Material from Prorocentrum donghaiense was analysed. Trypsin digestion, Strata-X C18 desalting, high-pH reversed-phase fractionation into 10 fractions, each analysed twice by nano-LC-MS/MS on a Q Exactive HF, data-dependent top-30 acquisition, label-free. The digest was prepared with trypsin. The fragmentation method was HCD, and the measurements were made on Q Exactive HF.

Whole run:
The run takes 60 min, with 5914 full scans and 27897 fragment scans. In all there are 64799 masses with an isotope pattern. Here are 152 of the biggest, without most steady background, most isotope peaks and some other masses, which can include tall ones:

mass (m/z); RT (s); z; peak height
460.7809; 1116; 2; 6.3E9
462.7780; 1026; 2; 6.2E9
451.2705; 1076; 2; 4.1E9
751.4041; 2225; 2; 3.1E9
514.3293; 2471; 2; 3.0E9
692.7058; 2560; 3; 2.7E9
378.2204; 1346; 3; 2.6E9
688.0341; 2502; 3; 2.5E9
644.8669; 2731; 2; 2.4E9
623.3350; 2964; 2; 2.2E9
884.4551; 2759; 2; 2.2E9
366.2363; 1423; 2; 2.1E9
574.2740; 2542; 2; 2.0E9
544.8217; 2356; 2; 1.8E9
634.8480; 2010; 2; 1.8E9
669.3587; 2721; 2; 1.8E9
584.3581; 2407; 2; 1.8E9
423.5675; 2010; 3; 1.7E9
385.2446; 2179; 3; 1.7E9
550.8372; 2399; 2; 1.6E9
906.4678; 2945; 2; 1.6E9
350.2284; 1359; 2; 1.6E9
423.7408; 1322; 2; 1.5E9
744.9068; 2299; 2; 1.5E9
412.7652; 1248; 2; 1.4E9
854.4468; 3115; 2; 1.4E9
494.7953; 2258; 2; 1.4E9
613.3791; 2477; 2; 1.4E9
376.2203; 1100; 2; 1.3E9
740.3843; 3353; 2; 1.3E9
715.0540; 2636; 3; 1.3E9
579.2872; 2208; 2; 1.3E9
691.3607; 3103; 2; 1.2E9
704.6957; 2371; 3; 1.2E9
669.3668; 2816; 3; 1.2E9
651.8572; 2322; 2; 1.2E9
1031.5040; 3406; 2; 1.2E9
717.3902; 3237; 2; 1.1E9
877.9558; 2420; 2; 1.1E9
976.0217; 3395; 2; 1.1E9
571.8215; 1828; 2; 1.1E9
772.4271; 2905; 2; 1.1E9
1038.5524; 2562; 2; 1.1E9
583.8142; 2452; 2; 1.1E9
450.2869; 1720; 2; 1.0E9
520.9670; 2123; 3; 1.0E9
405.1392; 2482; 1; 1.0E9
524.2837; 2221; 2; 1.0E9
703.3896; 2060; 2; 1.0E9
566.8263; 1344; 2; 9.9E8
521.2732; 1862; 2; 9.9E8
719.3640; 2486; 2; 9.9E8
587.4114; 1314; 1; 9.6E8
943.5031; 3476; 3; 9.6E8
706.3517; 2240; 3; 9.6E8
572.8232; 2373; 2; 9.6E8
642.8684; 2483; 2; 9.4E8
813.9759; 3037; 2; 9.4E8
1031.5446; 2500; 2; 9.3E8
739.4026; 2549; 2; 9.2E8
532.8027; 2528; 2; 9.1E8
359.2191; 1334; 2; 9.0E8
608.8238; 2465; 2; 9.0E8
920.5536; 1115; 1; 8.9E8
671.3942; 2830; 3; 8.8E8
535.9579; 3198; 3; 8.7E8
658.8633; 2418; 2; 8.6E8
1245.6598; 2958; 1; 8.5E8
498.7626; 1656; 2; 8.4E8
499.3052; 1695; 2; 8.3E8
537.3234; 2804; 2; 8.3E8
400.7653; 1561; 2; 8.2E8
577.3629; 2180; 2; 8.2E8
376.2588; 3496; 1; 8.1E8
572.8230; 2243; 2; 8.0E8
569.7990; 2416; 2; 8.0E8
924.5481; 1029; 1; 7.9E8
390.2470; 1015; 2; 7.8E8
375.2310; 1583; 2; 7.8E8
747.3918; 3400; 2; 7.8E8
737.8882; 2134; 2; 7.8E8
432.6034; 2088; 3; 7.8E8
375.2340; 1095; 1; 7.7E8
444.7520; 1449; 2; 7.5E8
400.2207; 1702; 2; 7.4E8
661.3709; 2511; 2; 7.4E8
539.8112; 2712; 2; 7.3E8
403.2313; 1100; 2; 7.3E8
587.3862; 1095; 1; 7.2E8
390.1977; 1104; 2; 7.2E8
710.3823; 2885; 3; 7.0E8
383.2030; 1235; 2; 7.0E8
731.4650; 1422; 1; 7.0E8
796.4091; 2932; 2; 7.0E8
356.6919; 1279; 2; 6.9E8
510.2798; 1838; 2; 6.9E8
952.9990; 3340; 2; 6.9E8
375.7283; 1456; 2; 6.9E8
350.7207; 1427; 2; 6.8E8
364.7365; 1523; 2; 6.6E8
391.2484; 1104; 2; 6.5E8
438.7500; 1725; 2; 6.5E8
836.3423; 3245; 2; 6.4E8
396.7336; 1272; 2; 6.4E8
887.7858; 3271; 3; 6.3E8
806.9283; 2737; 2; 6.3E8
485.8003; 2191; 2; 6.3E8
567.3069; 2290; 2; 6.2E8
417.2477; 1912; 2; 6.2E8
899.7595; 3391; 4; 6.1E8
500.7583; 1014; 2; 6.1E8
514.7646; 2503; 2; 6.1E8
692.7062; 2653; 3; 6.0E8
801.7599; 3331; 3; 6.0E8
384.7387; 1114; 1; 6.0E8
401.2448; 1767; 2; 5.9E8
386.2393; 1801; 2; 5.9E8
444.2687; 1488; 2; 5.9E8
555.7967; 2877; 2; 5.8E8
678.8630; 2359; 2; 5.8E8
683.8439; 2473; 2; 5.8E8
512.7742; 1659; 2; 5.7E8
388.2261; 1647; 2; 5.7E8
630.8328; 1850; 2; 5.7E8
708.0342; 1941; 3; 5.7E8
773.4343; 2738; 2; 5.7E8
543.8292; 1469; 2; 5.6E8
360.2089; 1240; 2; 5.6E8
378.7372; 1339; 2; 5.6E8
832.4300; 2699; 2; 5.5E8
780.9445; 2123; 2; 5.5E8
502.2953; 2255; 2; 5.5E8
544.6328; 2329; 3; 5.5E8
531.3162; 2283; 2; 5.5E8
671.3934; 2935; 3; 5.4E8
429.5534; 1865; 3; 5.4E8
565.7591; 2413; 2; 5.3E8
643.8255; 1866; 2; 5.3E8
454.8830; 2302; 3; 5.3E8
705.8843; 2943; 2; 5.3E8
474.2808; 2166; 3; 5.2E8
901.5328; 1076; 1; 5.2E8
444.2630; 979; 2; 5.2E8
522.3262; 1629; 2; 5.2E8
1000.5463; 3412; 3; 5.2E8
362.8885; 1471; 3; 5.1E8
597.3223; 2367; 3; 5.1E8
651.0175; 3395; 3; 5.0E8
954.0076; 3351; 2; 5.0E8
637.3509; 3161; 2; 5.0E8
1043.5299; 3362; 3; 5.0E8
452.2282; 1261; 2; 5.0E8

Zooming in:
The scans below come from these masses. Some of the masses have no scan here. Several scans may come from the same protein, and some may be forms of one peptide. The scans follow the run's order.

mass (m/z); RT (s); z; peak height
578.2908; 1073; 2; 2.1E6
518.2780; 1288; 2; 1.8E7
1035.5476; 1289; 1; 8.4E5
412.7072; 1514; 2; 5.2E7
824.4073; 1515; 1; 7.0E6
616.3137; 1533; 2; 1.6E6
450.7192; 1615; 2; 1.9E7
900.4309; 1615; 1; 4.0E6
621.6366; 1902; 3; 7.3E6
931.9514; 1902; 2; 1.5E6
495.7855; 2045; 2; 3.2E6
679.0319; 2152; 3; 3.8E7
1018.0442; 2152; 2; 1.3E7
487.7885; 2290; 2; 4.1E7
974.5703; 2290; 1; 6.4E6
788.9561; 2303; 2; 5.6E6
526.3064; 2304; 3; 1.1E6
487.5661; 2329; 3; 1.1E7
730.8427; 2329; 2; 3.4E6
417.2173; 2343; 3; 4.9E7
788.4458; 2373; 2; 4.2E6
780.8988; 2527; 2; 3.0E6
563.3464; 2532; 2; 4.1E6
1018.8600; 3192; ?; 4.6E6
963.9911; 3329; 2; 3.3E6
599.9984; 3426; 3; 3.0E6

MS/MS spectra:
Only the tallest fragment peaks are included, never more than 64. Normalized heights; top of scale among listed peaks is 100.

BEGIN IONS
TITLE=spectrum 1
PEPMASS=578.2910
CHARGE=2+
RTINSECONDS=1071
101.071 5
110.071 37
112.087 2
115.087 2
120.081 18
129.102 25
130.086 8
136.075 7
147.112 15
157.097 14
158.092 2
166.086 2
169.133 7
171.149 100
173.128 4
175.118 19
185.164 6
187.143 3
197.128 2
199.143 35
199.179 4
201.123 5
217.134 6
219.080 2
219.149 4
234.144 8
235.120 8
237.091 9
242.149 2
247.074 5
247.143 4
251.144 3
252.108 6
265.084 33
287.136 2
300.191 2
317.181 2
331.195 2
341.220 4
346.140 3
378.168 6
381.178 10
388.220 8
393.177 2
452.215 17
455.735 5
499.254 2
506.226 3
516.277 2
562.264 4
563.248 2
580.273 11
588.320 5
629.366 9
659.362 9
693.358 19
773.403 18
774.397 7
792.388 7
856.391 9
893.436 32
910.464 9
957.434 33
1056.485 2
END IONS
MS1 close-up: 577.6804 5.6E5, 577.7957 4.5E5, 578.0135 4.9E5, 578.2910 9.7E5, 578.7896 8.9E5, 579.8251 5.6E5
Proposed peptide: FPHNAHLYR at M+1, probability 90%
Assignments: 175.118 is y1; 588.320 is y4; 659.362 is y5; 773.403 is y6; 910.464 is y7; 455.735 is y7²⁺; 158.092 is y1-NH3; 893.436 is y7-NH3; 217.134 is a2; 110.071 is immonium H; 112.087 is immonium R-NH3; 120.081 is immonium F; 136.075 is immonium Y

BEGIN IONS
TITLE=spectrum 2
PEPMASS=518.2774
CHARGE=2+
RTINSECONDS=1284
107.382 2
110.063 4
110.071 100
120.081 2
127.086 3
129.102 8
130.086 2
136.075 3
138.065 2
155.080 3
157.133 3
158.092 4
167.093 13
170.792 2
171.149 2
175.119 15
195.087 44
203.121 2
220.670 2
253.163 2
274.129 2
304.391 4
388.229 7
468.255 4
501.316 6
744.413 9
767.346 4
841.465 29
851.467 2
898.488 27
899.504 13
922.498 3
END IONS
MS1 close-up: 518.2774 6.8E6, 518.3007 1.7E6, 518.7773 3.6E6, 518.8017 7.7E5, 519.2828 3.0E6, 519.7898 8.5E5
Proposed peptide: HGPGWIAAAR, probability 99%
Assignments: 175.119 is y1; 388.229 is y4; 501.316 is y5; 744.413 is y7; 841.465 is y8; 898.488 is y9; 195.087 is b2; 158.092 is y1-NH3; 274.129 is b3-H2O; 167.093 is a2; 127.086 is internal-GP-CO; 155.080 is internal-GP; 110.071 is immonium H

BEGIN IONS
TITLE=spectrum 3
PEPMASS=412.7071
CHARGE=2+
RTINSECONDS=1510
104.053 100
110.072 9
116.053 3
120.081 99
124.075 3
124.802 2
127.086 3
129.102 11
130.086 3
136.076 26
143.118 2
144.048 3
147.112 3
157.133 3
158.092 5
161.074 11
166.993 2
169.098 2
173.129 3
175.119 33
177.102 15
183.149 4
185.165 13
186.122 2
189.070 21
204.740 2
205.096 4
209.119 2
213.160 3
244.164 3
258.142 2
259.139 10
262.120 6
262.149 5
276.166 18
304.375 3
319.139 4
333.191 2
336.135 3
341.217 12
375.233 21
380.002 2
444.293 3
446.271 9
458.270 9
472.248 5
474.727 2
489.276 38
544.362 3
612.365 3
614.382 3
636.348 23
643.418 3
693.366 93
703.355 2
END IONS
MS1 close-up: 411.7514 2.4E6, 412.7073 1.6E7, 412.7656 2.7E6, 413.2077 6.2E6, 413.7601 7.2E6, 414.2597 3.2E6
Proposed peptide: MGFNVTR, probability 99%
Assignments: 175.119 is y1; 276.166 is y2; 375.233 is y3; 489.276 is y4; 636.348 is y5; 693.366 is y6; 189.070 is b2; 336.135 is b3; 158.092 is y1-NH3; 259.139 is y2-NH3; 472.248 is y4-NH3; 161.074 is a2; 177.102 is internal-GF-CO; 205.096 is internal-GF; 262.120 is internal-FN; 319.139 is internal-GFN; 104.053 is immonium M; 120.081 is immonium F

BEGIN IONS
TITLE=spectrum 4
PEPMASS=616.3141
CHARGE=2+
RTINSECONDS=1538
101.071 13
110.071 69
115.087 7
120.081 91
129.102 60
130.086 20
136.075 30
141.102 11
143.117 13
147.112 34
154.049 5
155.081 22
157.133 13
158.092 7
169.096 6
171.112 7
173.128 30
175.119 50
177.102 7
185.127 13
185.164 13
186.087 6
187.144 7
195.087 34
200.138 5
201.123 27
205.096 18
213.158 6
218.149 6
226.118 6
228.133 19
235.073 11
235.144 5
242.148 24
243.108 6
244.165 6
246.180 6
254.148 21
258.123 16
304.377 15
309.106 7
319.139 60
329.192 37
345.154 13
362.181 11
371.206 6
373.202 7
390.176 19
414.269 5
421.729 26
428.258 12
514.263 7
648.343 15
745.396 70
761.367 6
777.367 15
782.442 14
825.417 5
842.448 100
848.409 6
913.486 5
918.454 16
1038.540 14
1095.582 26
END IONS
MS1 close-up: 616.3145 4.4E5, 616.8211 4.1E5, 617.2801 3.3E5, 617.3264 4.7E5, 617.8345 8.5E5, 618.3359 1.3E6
Proposed peptide: FGNAPPGYVPGR, probability 99%
Assignments: 175.119 is y1; 329.192 is y3; 428.258 is y4; 648.343 is y6; 745.396 is y7; 373.202 is y7²⁺; 842.448 is y8; 421.729 is y8²⁺; 913.486 is y9; 514.263 is y10²⁺; 205.096 is b2; 319.139 is b3; 390.176 is b4; 158.092 is y1-NH3; 825.417 is y8-NH3; 177.102 is a2; 362.181 is a4; 141.102 is internal-AP-CO; 155.081 is internal-PG; 169.096 is internal-AP; 186.087 is internal-NA; 243.108 is internal-GNA; 254.148 is internal-VPG; 120.081 is immonium F; 136.075 is immonium Y

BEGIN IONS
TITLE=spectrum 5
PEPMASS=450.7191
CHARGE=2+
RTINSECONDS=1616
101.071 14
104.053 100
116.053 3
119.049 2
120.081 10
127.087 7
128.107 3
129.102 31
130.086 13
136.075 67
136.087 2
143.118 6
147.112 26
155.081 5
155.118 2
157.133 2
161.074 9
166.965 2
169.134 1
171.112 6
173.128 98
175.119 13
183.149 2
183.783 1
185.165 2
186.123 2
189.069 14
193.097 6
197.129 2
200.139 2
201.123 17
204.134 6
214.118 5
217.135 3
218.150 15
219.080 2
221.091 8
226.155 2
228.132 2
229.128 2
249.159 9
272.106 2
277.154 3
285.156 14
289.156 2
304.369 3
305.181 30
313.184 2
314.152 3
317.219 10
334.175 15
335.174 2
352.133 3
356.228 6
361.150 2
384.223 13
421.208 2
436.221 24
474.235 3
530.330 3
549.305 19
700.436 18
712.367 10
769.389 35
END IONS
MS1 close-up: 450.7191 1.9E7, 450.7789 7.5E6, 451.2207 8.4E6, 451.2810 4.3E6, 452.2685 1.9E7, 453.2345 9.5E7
Proposed peptide: MGYLMSAK, probability 99%
Assignments: 147.112 is y1; 218.150 is y2; 305.181 is y3; 436.221 is y4; 549.305 is y5; 712.367 is y6; 769.389 is y7; 189.069 is b2; 352.133 is b3; 129.102 is y1-H2O; 130.086 is y1-NH3; 200.139 is y2-H2O; 201.123 is y2-NH3; 161.074 is a2; 193.097 is internal-GY-CO; 219.080 is internal-MS; 221.091 is internal-GY; 249.159 is internal-YL-CO; 277.154 is internal-YL; 334.175 is internal-GYL; 104.053 is immonium M; 136.075 is immonium Y

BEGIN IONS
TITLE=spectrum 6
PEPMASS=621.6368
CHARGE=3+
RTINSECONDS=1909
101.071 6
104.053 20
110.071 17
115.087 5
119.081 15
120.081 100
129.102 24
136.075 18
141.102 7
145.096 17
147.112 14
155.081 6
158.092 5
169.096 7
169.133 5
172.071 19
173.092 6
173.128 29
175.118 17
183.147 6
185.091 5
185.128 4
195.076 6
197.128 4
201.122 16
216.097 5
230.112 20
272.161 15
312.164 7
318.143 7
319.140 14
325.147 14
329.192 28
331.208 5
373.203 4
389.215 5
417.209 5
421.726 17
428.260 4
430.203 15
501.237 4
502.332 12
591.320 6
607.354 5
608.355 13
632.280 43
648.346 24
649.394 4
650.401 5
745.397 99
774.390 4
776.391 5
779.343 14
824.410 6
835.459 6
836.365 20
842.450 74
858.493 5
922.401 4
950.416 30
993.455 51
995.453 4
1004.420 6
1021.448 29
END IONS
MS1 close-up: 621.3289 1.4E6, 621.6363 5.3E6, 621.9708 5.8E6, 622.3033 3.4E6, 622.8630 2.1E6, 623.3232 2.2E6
Against scan 4, the neutral mass is about 631.27 Da heavier. The peaks in common include that scan's y1, y3, y4, y6, y7, y7²⁺, y8 and y8²⁺. Shifted by that mass: that scan's b2 to 836.365 (b8 here), b3 to 950.416 (b9 here), b4 to 1021.448 (b10 here).
Proposed peptide: RGTDAMFGNAPPGYVPGR, probability 99%
Assignments: 175.118 is y1; 329.192 is y3; 428.260 is y4; 591.320 is y5; 648.346 is y6; 745.397 is y7; 373.203 is y7²⁺; 842.450 is y8; 421.726 is y8²⁺; 158.092 is b3²⁺; 430.203 is b4; 501.237 is b5; 632.280 is b6; 779.343 is b7; 836.365 is b8; 950.416 is b9; 1021.448 is b10; 312.164 is y3-NH3; 1004.420 is b10-NH3; 993.455 is a10; 141.102 is internal-AP-CO; 155.081 is internal-PG; 169.096 is internal-AP; 169.133 is internal-VP-CO; 172.071 is internal-GN; 197.128 is internal-VP; 318.143 is internal-PGY; 319.140 is internal-FGN; 417.209 is internal-PGYV; 104.053 is immonium M; 120.081 is immonium F; 136.075 is immonium Y

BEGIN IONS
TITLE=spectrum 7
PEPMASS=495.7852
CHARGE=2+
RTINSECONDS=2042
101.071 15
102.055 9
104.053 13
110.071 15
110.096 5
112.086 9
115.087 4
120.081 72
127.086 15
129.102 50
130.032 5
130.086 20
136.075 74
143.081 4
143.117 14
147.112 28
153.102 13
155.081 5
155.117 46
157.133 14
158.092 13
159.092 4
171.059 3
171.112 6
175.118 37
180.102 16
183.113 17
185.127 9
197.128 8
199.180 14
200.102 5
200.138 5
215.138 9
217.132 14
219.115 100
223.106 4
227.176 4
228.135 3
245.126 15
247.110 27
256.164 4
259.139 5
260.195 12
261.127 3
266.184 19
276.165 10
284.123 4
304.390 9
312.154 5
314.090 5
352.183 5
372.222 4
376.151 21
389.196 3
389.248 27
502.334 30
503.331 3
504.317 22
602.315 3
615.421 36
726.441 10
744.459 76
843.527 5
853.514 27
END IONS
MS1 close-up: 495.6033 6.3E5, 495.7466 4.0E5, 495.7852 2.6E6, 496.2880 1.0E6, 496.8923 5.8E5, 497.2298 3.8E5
Proposed peptide: M[Oxidation]VELILTR, probability 99%
Assignments: 175.118 is y1; 276.165 is y2; 389.248 is y3; 502.334 is y4; 615.421 is y5; 744.459 is y6; 843.527 is y7; 247.110 is b2; 376.151 is b3; 602.315 is b5; 158.092 is y1-NH3; 259.139 is y2-NH3; 372.222 is y3-NH3; 726.441 is y6-H2O; 183.113 is b2-CH4SO; 312.154 is b3-CH4SO; 219.115 is a2; 102.055 is immonium E; 104.053 is immonium M; 112.086 is immonium R-NH3

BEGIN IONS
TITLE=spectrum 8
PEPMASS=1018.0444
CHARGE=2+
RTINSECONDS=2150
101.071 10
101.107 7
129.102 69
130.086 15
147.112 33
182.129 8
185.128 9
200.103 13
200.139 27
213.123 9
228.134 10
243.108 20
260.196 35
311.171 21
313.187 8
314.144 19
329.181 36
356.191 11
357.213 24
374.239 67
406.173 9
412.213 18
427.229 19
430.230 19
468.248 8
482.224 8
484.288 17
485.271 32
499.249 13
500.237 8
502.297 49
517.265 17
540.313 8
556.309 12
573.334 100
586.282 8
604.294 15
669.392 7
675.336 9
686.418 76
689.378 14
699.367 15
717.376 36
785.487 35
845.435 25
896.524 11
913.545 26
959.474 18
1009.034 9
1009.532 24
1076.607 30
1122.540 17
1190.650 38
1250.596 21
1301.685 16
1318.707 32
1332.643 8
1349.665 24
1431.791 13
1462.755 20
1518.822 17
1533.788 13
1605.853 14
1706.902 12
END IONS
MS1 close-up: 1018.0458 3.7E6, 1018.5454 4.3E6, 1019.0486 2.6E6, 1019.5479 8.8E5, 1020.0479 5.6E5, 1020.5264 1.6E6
Proposed peptide: KAETSSLQNYQVLAQNLK, probability 99%
Assignments: 147.112 is y1; 260.196 is y2; 374.239 is y3; 502.297 is y4; 573.334 is y5; 686.418 is y6; 785.487 is y7; 913.545 is y8; 1076.607 is y9; 1190.650 is y10; 1318.707 is y11; 1431.791 is y12; 1518.822 is y13; 1605.853 is y14; 1706.902 is y15; 200.139 is b2; 329.181 is b3; 430.230 is b4; 517.265 is b5; 604.294 is b6; 717.376 is b7; 845.435 is b8; 959.474 is b9; 1122.540 is b10; 1250.596 is b11; 1349.665 is b12; 675.336 is b12²⁺; 1462.755 is b13; 1533.788 is b14; 129.102 is y1-H2O; 130.086 is y1-NH3; 357.213 is y3-NH3; 484.288 is y4-H2O; 485.271 is y4-NH3; 556.309 is y5-NH3; 669.392 is y6-NH3; 896.524 is y8-NH3; 1301.685 is y11-NH3; 182.129 is b2-H2O; 311.171 is b3-H2O; 499.249 is b5-H2O; 500.237 is b5-NH3; 586.282 is b6-H2O; 699.367 is b7-H2O; 1332.643 is b12-NH3; 101.107 is a1; 689.378 is a7; 1009.034 is prec-H2O²⁺; 1009.532 is prec-NH3²⁺; 185.128 is internal-LA; 200.103 is internal-AQ; 228.134 is internal-QV; 243.108 is internal-QN; 313.187 is internal-LAQ; 314.144 is internal-AQN; 356.191 is internal-LQN; 406.173 is internal-QNY; 427.229 is internal-LAQN; 101.071 is immonium Q

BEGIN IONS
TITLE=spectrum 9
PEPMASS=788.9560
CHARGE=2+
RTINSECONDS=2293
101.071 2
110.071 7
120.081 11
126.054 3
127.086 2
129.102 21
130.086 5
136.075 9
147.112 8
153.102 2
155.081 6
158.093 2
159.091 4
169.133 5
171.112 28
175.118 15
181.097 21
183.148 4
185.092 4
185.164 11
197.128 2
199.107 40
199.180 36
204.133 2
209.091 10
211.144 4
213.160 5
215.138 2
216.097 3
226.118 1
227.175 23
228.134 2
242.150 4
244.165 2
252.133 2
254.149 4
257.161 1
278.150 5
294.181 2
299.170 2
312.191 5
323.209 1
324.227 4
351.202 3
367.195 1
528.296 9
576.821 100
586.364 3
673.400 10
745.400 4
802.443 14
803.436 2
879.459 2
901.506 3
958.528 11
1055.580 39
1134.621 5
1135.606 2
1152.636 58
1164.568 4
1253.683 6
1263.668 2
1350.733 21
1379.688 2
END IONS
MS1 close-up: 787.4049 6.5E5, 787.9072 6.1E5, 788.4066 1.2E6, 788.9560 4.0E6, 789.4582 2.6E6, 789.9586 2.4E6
Proposed peptide: ILPTPPGVESGAALVR, probability 99%
Assignments: 175.118 is y1; 586.364 is y6; 673.400 is y7; 802.443 is y8; 901.506 is y9; 958.528 is y10; 1055.580 is y11; 528.296 is y11²⁺; 1152.636 is y12; 576.821 is y12²⁺; 1253.683 is y13; 1350.733 is y14; 227.175 is b2; 324.227 is b3; 158.093 is y1-NH3; 257.161 is y2-NH3; 1134.621 is y12-H2O; 1135.606 is y12-NH3; 199.180 is a2; 127.086 is internal-PG-CO; 155.081 is internal-PG; 171.112 is internal-PT-CO; 181.097 is internal-PT-H2O; 183.148 is internal-LP-CO; 185.164 is internal-LV-CO; 199.107 is internal-PT; 211.144 is internal-LP; 213.160 is internal-LV; 216.097 is internal-SGA; 252.133 is internal-PPG; 254.149 is internal-PGV; 294.181 is internal-LPT-H2O; 312.191 is internal-LPT; 351.202 is internal-PPGV

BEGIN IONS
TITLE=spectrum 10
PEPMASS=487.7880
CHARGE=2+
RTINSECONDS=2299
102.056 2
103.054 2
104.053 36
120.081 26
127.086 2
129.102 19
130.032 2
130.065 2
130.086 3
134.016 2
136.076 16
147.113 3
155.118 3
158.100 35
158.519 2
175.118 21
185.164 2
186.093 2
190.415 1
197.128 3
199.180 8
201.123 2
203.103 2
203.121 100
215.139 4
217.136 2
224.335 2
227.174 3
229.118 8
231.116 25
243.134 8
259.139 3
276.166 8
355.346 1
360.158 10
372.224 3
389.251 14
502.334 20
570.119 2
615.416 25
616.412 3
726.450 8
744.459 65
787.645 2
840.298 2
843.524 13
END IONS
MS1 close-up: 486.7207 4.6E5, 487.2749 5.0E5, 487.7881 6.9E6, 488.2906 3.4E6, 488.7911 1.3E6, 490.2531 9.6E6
Against scan 7, the neutral mass is about 15.99 Da lighter. The peaks in common include scan 7's y1, y2, y3, y4, y5, y6 and y7. Shifted by that mass: that scan's b2 to 231.116, b3 to 360.158.
Proposed peptide: MVELILTR, probability 99%
Assignments: 175.118 is y1; 276.166 is y2; 389.251 is y3; 502.334 is y4; 615.416 is y5; 744.459 is y6; 843.524 is y7; 231.116 is b2; 360.158 is b3; 259.139 is y2-NH3; 372.224 is y3-NH3; 726.450 is y6-H2O; 203.121 is a2; 197.128 is internal-LT-H2O; 199.180 is internal-LI-CO; 201.123 is internal-VE-CO; 215.139 is internal-LT; 227.174 is internal-LI; 229.118 is internal-VE; 243.134 is internal-EL; 102.056 is immonium E; 104.053 is immonium M

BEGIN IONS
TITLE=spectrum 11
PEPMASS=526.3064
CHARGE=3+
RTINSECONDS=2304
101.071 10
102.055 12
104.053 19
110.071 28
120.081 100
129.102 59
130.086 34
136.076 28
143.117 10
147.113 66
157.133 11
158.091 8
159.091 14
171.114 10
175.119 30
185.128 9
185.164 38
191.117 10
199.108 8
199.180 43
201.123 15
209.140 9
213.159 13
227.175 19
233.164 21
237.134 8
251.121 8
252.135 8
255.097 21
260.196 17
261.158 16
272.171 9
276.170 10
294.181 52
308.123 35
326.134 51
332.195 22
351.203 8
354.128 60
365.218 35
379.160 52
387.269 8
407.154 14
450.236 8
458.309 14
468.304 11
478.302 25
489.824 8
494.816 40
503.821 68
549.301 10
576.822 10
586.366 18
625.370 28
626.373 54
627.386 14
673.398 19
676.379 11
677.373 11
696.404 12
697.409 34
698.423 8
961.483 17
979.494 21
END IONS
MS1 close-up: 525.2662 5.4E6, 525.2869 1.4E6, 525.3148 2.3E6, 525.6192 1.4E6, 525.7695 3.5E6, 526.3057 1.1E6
The same neutral mass as scan 9, in a different charge state and at about the same time. Shared peaks include scan 9's b2, y1, y6, y7 and y12²⁺.
Proposed peptide: ILPTPPGVESGAALVR, probability 90%
Assignments: 175.119 is y1; 387.269 is y3; 458.309 is y4; 586.366 is y6; 673.398 is y7; 576.822 is y12²⁺; 227.175 is b2; 158.091 is y1-NH3; 199.180 is a2; 102.055 is immonium E

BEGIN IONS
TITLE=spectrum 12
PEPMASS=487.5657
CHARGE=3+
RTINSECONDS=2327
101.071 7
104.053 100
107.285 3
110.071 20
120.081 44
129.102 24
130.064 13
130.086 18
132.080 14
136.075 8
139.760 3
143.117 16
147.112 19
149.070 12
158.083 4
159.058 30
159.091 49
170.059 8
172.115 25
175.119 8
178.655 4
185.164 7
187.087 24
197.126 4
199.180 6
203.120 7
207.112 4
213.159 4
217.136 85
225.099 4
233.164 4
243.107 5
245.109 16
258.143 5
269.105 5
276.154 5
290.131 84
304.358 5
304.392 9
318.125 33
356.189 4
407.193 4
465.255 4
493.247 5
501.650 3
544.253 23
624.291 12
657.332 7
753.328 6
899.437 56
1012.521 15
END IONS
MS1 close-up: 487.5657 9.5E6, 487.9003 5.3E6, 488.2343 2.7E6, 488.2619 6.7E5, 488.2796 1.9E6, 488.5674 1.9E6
Proposed peptide: MWMIGGQIHMEK, probability 99%
Assignments: 147.112 is y1; 276.154 is y2; 407.193 is y3; 544.253 is y4; 657.332 is y5; 899.437 is y8; 1012.521 is y9; 318.125 is b2; 129.102 is y1-H2O; 130.086 is y1-NH3; 258.143 is y2-H2O; 290.131 is a2; 243.107 is internal-GGQ; 269.105 is internal-HM; 356.189 is internal-IGGQ; 101.071 is immonium Q; 104.053 is immonium M; 110.071 is immonium H; 159.091 is immonium W

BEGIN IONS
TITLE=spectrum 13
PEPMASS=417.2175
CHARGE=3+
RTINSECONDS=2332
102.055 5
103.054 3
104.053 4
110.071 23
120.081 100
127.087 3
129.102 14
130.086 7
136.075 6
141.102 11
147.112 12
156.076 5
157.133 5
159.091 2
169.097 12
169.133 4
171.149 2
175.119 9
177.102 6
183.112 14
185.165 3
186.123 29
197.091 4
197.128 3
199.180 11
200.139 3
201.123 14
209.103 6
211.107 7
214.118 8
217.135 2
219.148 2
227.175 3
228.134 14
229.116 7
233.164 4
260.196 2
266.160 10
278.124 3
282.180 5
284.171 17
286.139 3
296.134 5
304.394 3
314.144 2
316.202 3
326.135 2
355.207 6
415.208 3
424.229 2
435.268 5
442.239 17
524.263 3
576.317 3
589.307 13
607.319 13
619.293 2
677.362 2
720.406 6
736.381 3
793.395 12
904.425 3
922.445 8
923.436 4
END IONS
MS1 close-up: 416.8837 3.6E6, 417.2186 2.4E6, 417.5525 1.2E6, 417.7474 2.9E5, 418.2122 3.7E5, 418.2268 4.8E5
Proposed peptide: LNVEGFFSAHK at M+1, probability 99%
Assignments: 147.112 is y1; 284.171 is y2; 355.207 is y3; 442.239 is y4; 589.307 is y5; 736.381 is y6; 793.395 is y7; 922.445 is y8; 228.134 is b2; 129.102 is y1-H2O; 130.086 is y1-NH3; 266.160 is y2-H2O; 424.229 is y4-H2O; 904.425 is y8-H2O; 211.107 is b2-NH3; 200.139 is a2; 186.123 is internal-NV-CO; 201.123 is internal-VE-CO; 209.103 is internal-AH; 214.118 is internal-NV; 229.116 is internal-VE; 278.124 is internal-SAH-H2O; 286.139 is internal-VEG; 296.134 is internal-SAH; 102.055 is immonium E; 110.071 is immonium H; 120.081 is immonium F

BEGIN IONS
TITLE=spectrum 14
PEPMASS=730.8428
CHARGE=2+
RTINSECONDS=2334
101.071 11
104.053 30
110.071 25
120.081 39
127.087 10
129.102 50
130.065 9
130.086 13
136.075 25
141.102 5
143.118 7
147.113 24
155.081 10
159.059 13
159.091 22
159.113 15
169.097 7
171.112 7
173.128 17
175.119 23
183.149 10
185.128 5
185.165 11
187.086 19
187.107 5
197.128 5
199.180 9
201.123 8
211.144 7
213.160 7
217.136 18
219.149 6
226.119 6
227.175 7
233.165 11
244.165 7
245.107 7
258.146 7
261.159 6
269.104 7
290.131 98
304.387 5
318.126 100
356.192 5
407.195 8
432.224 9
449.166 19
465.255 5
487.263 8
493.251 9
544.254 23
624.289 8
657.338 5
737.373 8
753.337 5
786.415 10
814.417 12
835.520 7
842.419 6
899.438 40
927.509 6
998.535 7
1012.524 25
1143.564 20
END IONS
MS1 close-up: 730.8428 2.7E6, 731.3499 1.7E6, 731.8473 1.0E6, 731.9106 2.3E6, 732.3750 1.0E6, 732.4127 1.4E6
The same neutral mass as scan 12, at another charge and at about the same time. Recurring here: scan 12's b2, y1, y3, y4, y5, y8 and y9.
Proposed peptide: MWMIGGQIHMEK, probability 99%
Assignments: 147.113 is y1; 407.195 is y3; 544.254 is y4; 657.338 is y5; 842.419 is y7; 899.438 is y8; 1012.524 is y9; 1143.564 is y10; 318.126 is b2; 449.166 is b3; 129.102 is y1-H2O; 130.086 is y1-NH3; 258.146 is y2-H2O; 290.131 is a2; 143.118 is internal-IG-CO; 171.112 is internal-IG; 269.104 is internal-HM; 356.192 is internal-IGGQ; 101.071 is immonium Q; 104.053 is immonium M; 110.071 is immonium H; 159.091 is immonium W

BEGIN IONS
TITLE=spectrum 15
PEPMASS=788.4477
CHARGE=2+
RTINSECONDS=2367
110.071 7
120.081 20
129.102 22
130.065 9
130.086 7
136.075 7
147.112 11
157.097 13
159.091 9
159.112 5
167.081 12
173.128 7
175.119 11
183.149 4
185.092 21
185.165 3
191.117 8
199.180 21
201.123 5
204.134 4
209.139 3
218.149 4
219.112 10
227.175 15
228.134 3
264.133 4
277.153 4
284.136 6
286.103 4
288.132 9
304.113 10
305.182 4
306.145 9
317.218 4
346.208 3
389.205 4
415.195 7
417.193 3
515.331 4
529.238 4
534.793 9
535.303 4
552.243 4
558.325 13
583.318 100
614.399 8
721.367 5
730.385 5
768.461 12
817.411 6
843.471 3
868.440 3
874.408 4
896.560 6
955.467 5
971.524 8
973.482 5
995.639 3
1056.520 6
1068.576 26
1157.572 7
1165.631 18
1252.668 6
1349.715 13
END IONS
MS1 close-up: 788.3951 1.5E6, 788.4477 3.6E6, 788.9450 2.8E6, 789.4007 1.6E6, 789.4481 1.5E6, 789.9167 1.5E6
Proposed peptide: ILPSPPGANDVAGLVR, probability 99%
Assignments: 175.119 is y1; 515.331 is y5; 614.399 is y6; 843.471 is y8; 971.524 is y10; 1068.576 is y11; 534.793 is y11²⁺; 1165.631 is y12; 583.318 is y12²⁺; 1252.668 is y13; 1349.715 is y14; 227.175 is b2; 199.180 is a2; 157.097 is internal-PS-CO; 167.081 is internal-PS-H2O; 185.092 is internal-PS; 228.134 is internal-VAG; 552.243 is internal-PPGAND

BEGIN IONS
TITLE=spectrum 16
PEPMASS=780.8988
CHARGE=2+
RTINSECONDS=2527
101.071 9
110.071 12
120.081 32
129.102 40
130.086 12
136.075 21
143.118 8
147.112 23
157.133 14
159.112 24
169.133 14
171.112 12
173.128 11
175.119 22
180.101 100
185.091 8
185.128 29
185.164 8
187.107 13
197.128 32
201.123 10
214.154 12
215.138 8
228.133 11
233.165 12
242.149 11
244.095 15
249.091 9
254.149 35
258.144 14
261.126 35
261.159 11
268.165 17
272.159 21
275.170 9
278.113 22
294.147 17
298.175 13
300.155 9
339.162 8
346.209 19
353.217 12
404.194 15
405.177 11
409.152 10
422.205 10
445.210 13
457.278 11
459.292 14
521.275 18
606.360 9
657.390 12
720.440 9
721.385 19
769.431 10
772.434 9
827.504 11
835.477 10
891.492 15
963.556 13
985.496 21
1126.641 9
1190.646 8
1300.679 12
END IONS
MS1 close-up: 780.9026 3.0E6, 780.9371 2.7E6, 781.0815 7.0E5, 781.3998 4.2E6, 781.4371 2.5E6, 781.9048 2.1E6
Proposed peptide: IM[Oxidation]TTISEYFLAQK, probability 99%
Assignments: 147.112 is y1; 275.170 is y2; 346.209 is y3; 459.292 is y4; 606.360 is y5; 769.431 is y6; 985.496 is y8; 1300.679 is y11; 261.126 is b2; 129.102 is y1-H2O; 130.086 is y1-NH3; 258.144 is y2-NH3; 197.128 is b2-CH4SO; 298.175 is b3-CH4SO; 445.210 is b4-H2O; 101.071 is immonium Q; 120.081 is immonium F; 136.075 is immonium Y

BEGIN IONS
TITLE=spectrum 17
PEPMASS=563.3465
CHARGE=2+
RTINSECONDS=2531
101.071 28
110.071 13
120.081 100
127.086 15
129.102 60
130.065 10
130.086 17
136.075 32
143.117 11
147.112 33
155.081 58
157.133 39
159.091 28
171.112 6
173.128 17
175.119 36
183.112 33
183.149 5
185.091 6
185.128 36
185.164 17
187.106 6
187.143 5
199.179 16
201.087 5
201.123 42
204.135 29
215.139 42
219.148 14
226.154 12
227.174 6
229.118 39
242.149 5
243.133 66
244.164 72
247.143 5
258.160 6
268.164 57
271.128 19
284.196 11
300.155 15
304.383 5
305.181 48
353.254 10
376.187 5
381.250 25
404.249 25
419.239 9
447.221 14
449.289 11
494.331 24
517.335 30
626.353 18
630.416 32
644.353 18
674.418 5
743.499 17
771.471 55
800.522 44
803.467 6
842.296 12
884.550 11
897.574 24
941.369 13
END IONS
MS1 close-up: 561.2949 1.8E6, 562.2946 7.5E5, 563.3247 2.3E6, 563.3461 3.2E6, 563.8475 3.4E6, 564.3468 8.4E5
Proposed peptide: LDPGLLLVTGK, probability 99%
Assignments: 147.112 is y1; 204.135 is y2; 305.181 is y3; 404.249 is y4; 517.335 is y5; 630.416 is y6; 743.499 is y7; 800.522 is y8; 897.574 is y9; 449.289 is y9²⁺; 229.118 is b2; 129.102 is y1-H2O; 130.086 is y1-NH3; 187.106 is y2-NH3; 201.123 is a2; 268.164 is internal-PGL; 284.196 is internal-GLL; 381.250 is internal-PGLL; 494.331 is internal-PGLLL

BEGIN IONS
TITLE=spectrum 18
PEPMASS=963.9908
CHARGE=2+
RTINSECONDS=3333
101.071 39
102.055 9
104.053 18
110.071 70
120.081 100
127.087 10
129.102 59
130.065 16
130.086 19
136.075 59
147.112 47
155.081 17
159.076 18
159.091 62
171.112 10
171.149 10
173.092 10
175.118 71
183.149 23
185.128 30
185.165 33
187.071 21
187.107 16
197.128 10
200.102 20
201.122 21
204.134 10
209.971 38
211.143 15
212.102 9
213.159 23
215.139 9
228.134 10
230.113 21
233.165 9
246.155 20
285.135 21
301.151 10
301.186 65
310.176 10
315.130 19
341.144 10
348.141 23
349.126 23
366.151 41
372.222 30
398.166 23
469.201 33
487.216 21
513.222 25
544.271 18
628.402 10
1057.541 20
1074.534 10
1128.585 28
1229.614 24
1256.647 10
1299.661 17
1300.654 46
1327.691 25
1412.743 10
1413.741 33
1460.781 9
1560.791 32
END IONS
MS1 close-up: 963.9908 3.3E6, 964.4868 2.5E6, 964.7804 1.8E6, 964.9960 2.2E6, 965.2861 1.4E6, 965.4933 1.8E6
Proposed peptide: DAQTAIAQATAVLEAYYK, probability 99%
Assignments: 147.112 is y1; 310.176 is y2; 544.271 is y4; 1057.541 is y9; 1128.585 is y10; 1256.647 is y11; 1327.691 is y12; 187.071 is b2; 315.130 is b3; 487.216 is b5; 129.102 is y1-H2O; 130.086 is y1-NH3; 398.166 is b4-H2O; 469.201 is b5-H2O; 159.076 is a2; 301.151 is internal-AQT; 101.071 is immonium Q; 102.055 is immonium E; 136.075 is immonium Y

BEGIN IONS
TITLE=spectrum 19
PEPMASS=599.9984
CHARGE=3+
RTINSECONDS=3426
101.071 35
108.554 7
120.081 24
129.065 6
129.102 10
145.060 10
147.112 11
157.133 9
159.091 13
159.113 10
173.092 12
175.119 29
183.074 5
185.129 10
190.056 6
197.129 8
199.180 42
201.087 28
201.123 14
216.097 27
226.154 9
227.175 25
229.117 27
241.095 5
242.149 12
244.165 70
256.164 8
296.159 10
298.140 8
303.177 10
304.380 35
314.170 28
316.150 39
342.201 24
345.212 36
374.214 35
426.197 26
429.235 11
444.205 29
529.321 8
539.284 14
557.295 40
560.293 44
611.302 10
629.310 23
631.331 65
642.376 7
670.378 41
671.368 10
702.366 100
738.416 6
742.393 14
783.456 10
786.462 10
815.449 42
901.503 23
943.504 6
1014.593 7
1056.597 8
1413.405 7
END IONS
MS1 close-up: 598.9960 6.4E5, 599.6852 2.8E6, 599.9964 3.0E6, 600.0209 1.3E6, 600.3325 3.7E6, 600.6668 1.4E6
Proposed peptide: EALLSDLLQIAAWAQR, probability 99%
Assignments: 175.119 is y1; 303.177 is y2; 374.214 is y3; 560.293 is y4; 631.331 is y5; 702.366 is y6; 815.449 is y7; 943.504 is y8; 1056.597 is y9; 201.087 is b2; 314.170 is b3; 629.310 is b6; 742.393 is b7; 183.074 is b2-H2O; 296.159 is b3-H2O; 611.302 is b6-H2O; 173.092 is a2; 256.164 is internal-IAA; 298.140 is internal-LSD-H2O; 316.150 is internal-LSD; 342.201 is internal-DLL; 429.235 is internal-LLSD; 101.071 is immonium Q; 159.091 is immonium W

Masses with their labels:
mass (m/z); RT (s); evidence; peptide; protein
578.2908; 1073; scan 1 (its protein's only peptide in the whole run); FPHNAHLYR at M+1; Uncharacterized protein (A0ABN9R0E7) (rests on one peptide)
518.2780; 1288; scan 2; HGPGWIAAAR; PRP1 splicing factor N-terminal domain-containing protein (A0ABN9SMP7)
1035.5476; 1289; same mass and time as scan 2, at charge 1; HGPGWIAAAR; PRP1 splicing factor N-terminal domain-containing protein (A0ABN9SMP7)
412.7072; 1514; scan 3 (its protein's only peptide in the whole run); MGFNVTR; ER membrane protein complex subunit 6 (A0ABN9ULC4) (rests on one peptide)
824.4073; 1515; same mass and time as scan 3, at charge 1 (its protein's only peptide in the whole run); MGFNVTR; ER membrane protein complex subunit 6 (A0ABN9ULC4) (rests on one peptide)
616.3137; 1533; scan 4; FGNAPPGYVPGR; PRP1 splicing factor N-terminal domain-containing protein (A0ABN9SMP7)
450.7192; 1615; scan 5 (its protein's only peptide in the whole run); MGYLMSAK; histidinol-phosphate transaminase (A0ABN9QG61) (rests on one peptide)
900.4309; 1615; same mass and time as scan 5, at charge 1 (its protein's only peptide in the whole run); MGYLMSAK; histidinol-phosphate transaminase (A0ABN9QG61) (rests on one peptide)
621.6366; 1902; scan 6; RGTDAMFGNAPPGYVPGR; PRP1 splicing factor N-terminal domain-containing protein (A0ABN9SMP7)
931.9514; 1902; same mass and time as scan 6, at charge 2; RGTDAMFGNAPPGYVPGR; PRP1 splicing factor N-terminal domain-containing protein (A0ABN9SMP7)
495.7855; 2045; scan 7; M[Oxidation]VELILTR; PRP1 splicing factor N-terminal domain-containing protein (A0ABN9SMP7)
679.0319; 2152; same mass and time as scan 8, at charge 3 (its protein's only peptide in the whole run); KAETSSLQNYQVLAQNLK; Uncharacterized protein (A0ABN9WF44) (rests on one peptide)
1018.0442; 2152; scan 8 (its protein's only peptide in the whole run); KAETSSLQNYQVLAQNLK; Uncharacterized protein (A0ABN9WF44) (rests on one peptide)
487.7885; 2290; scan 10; MVELILTR; PRP1 splicing factor N-terminal domain-containing protein (A0ABN9SMP7)
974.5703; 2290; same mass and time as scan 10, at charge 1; MVELILTR; PRP1 splicing factor N-terminal domain-containing protein (A0ABN9SMP7)
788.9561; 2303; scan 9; ILPTPPGVESGAALVR; RRM domain-containing protein (A0ABN9Q618)
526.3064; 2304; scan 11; ILPTPPGVESGAALVR; RRM domain-containing protein (A0ABN9Q618)
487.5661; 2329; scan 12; MWMIGGQIHMEK; PRP1 splicing factor N-terminal domain-containing protein (A0ABN9SMP7)
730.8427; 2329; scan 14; MWMIGGQIHMEK; PRP1 splicing factor N-terminal domain-containing protein (A0ABN9SMP7)
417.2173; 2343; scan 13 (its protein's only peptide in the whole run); LNVEGFFSAHK at M+1; D-xylose 1-dehydrogenase (NADP(+), D-xylono-1,5-lactone-forming) (A0ABN9VEW8) (rests on one peptide)
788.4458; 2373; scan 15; ILPSPPGANDVAGLVR; RRM domain-containing protein (A0ABN9Q618)
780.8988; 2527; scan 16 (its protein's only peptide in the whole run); IM[Oxidation]TTISEYFLAQK; Superoxide dismutase (A0ABN9VJ71) (rests on one peptide)
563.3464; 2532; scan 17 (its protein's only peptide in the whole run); LDPGLLLVTGK; Glutaminyl-peptide cyclotransferase (A0ABN9UVE0) (rests on one peptide)
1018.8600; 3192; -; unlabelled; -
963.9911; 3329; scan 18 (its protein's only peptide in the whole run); DAQTAIAQATAVLEAYYK; Uncharacterized protein (A0ABN9SN54) (rests on one peptide)
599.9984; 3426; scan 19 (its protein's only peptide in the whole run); EALLSDLLQIAAWAQR; Uncharacterized protein (A0ABN9SGU8) (rests on one peptide)

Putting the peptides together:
- Scans 2, 4, 6, 7, 10, 12 and 14: 5 peptides of PRP1 splicing factor N-terminal domain-containing protein (PCOR1329_LOCUS30901, A0ABN9SMP7, Prorocentrum cordatum). These scans cover residues 52-69, 427-436, 601-608 and 832-843 of its 1181 residues.
- Scans 9, 11 and 15: 2 peptides of RRM domain-containing protein (PCOR1329_LOCUS7229, A0ABN9Q618, Prorocentrum cordatum). These scans cover residues 45-60 and 384-399 of its 642 residues.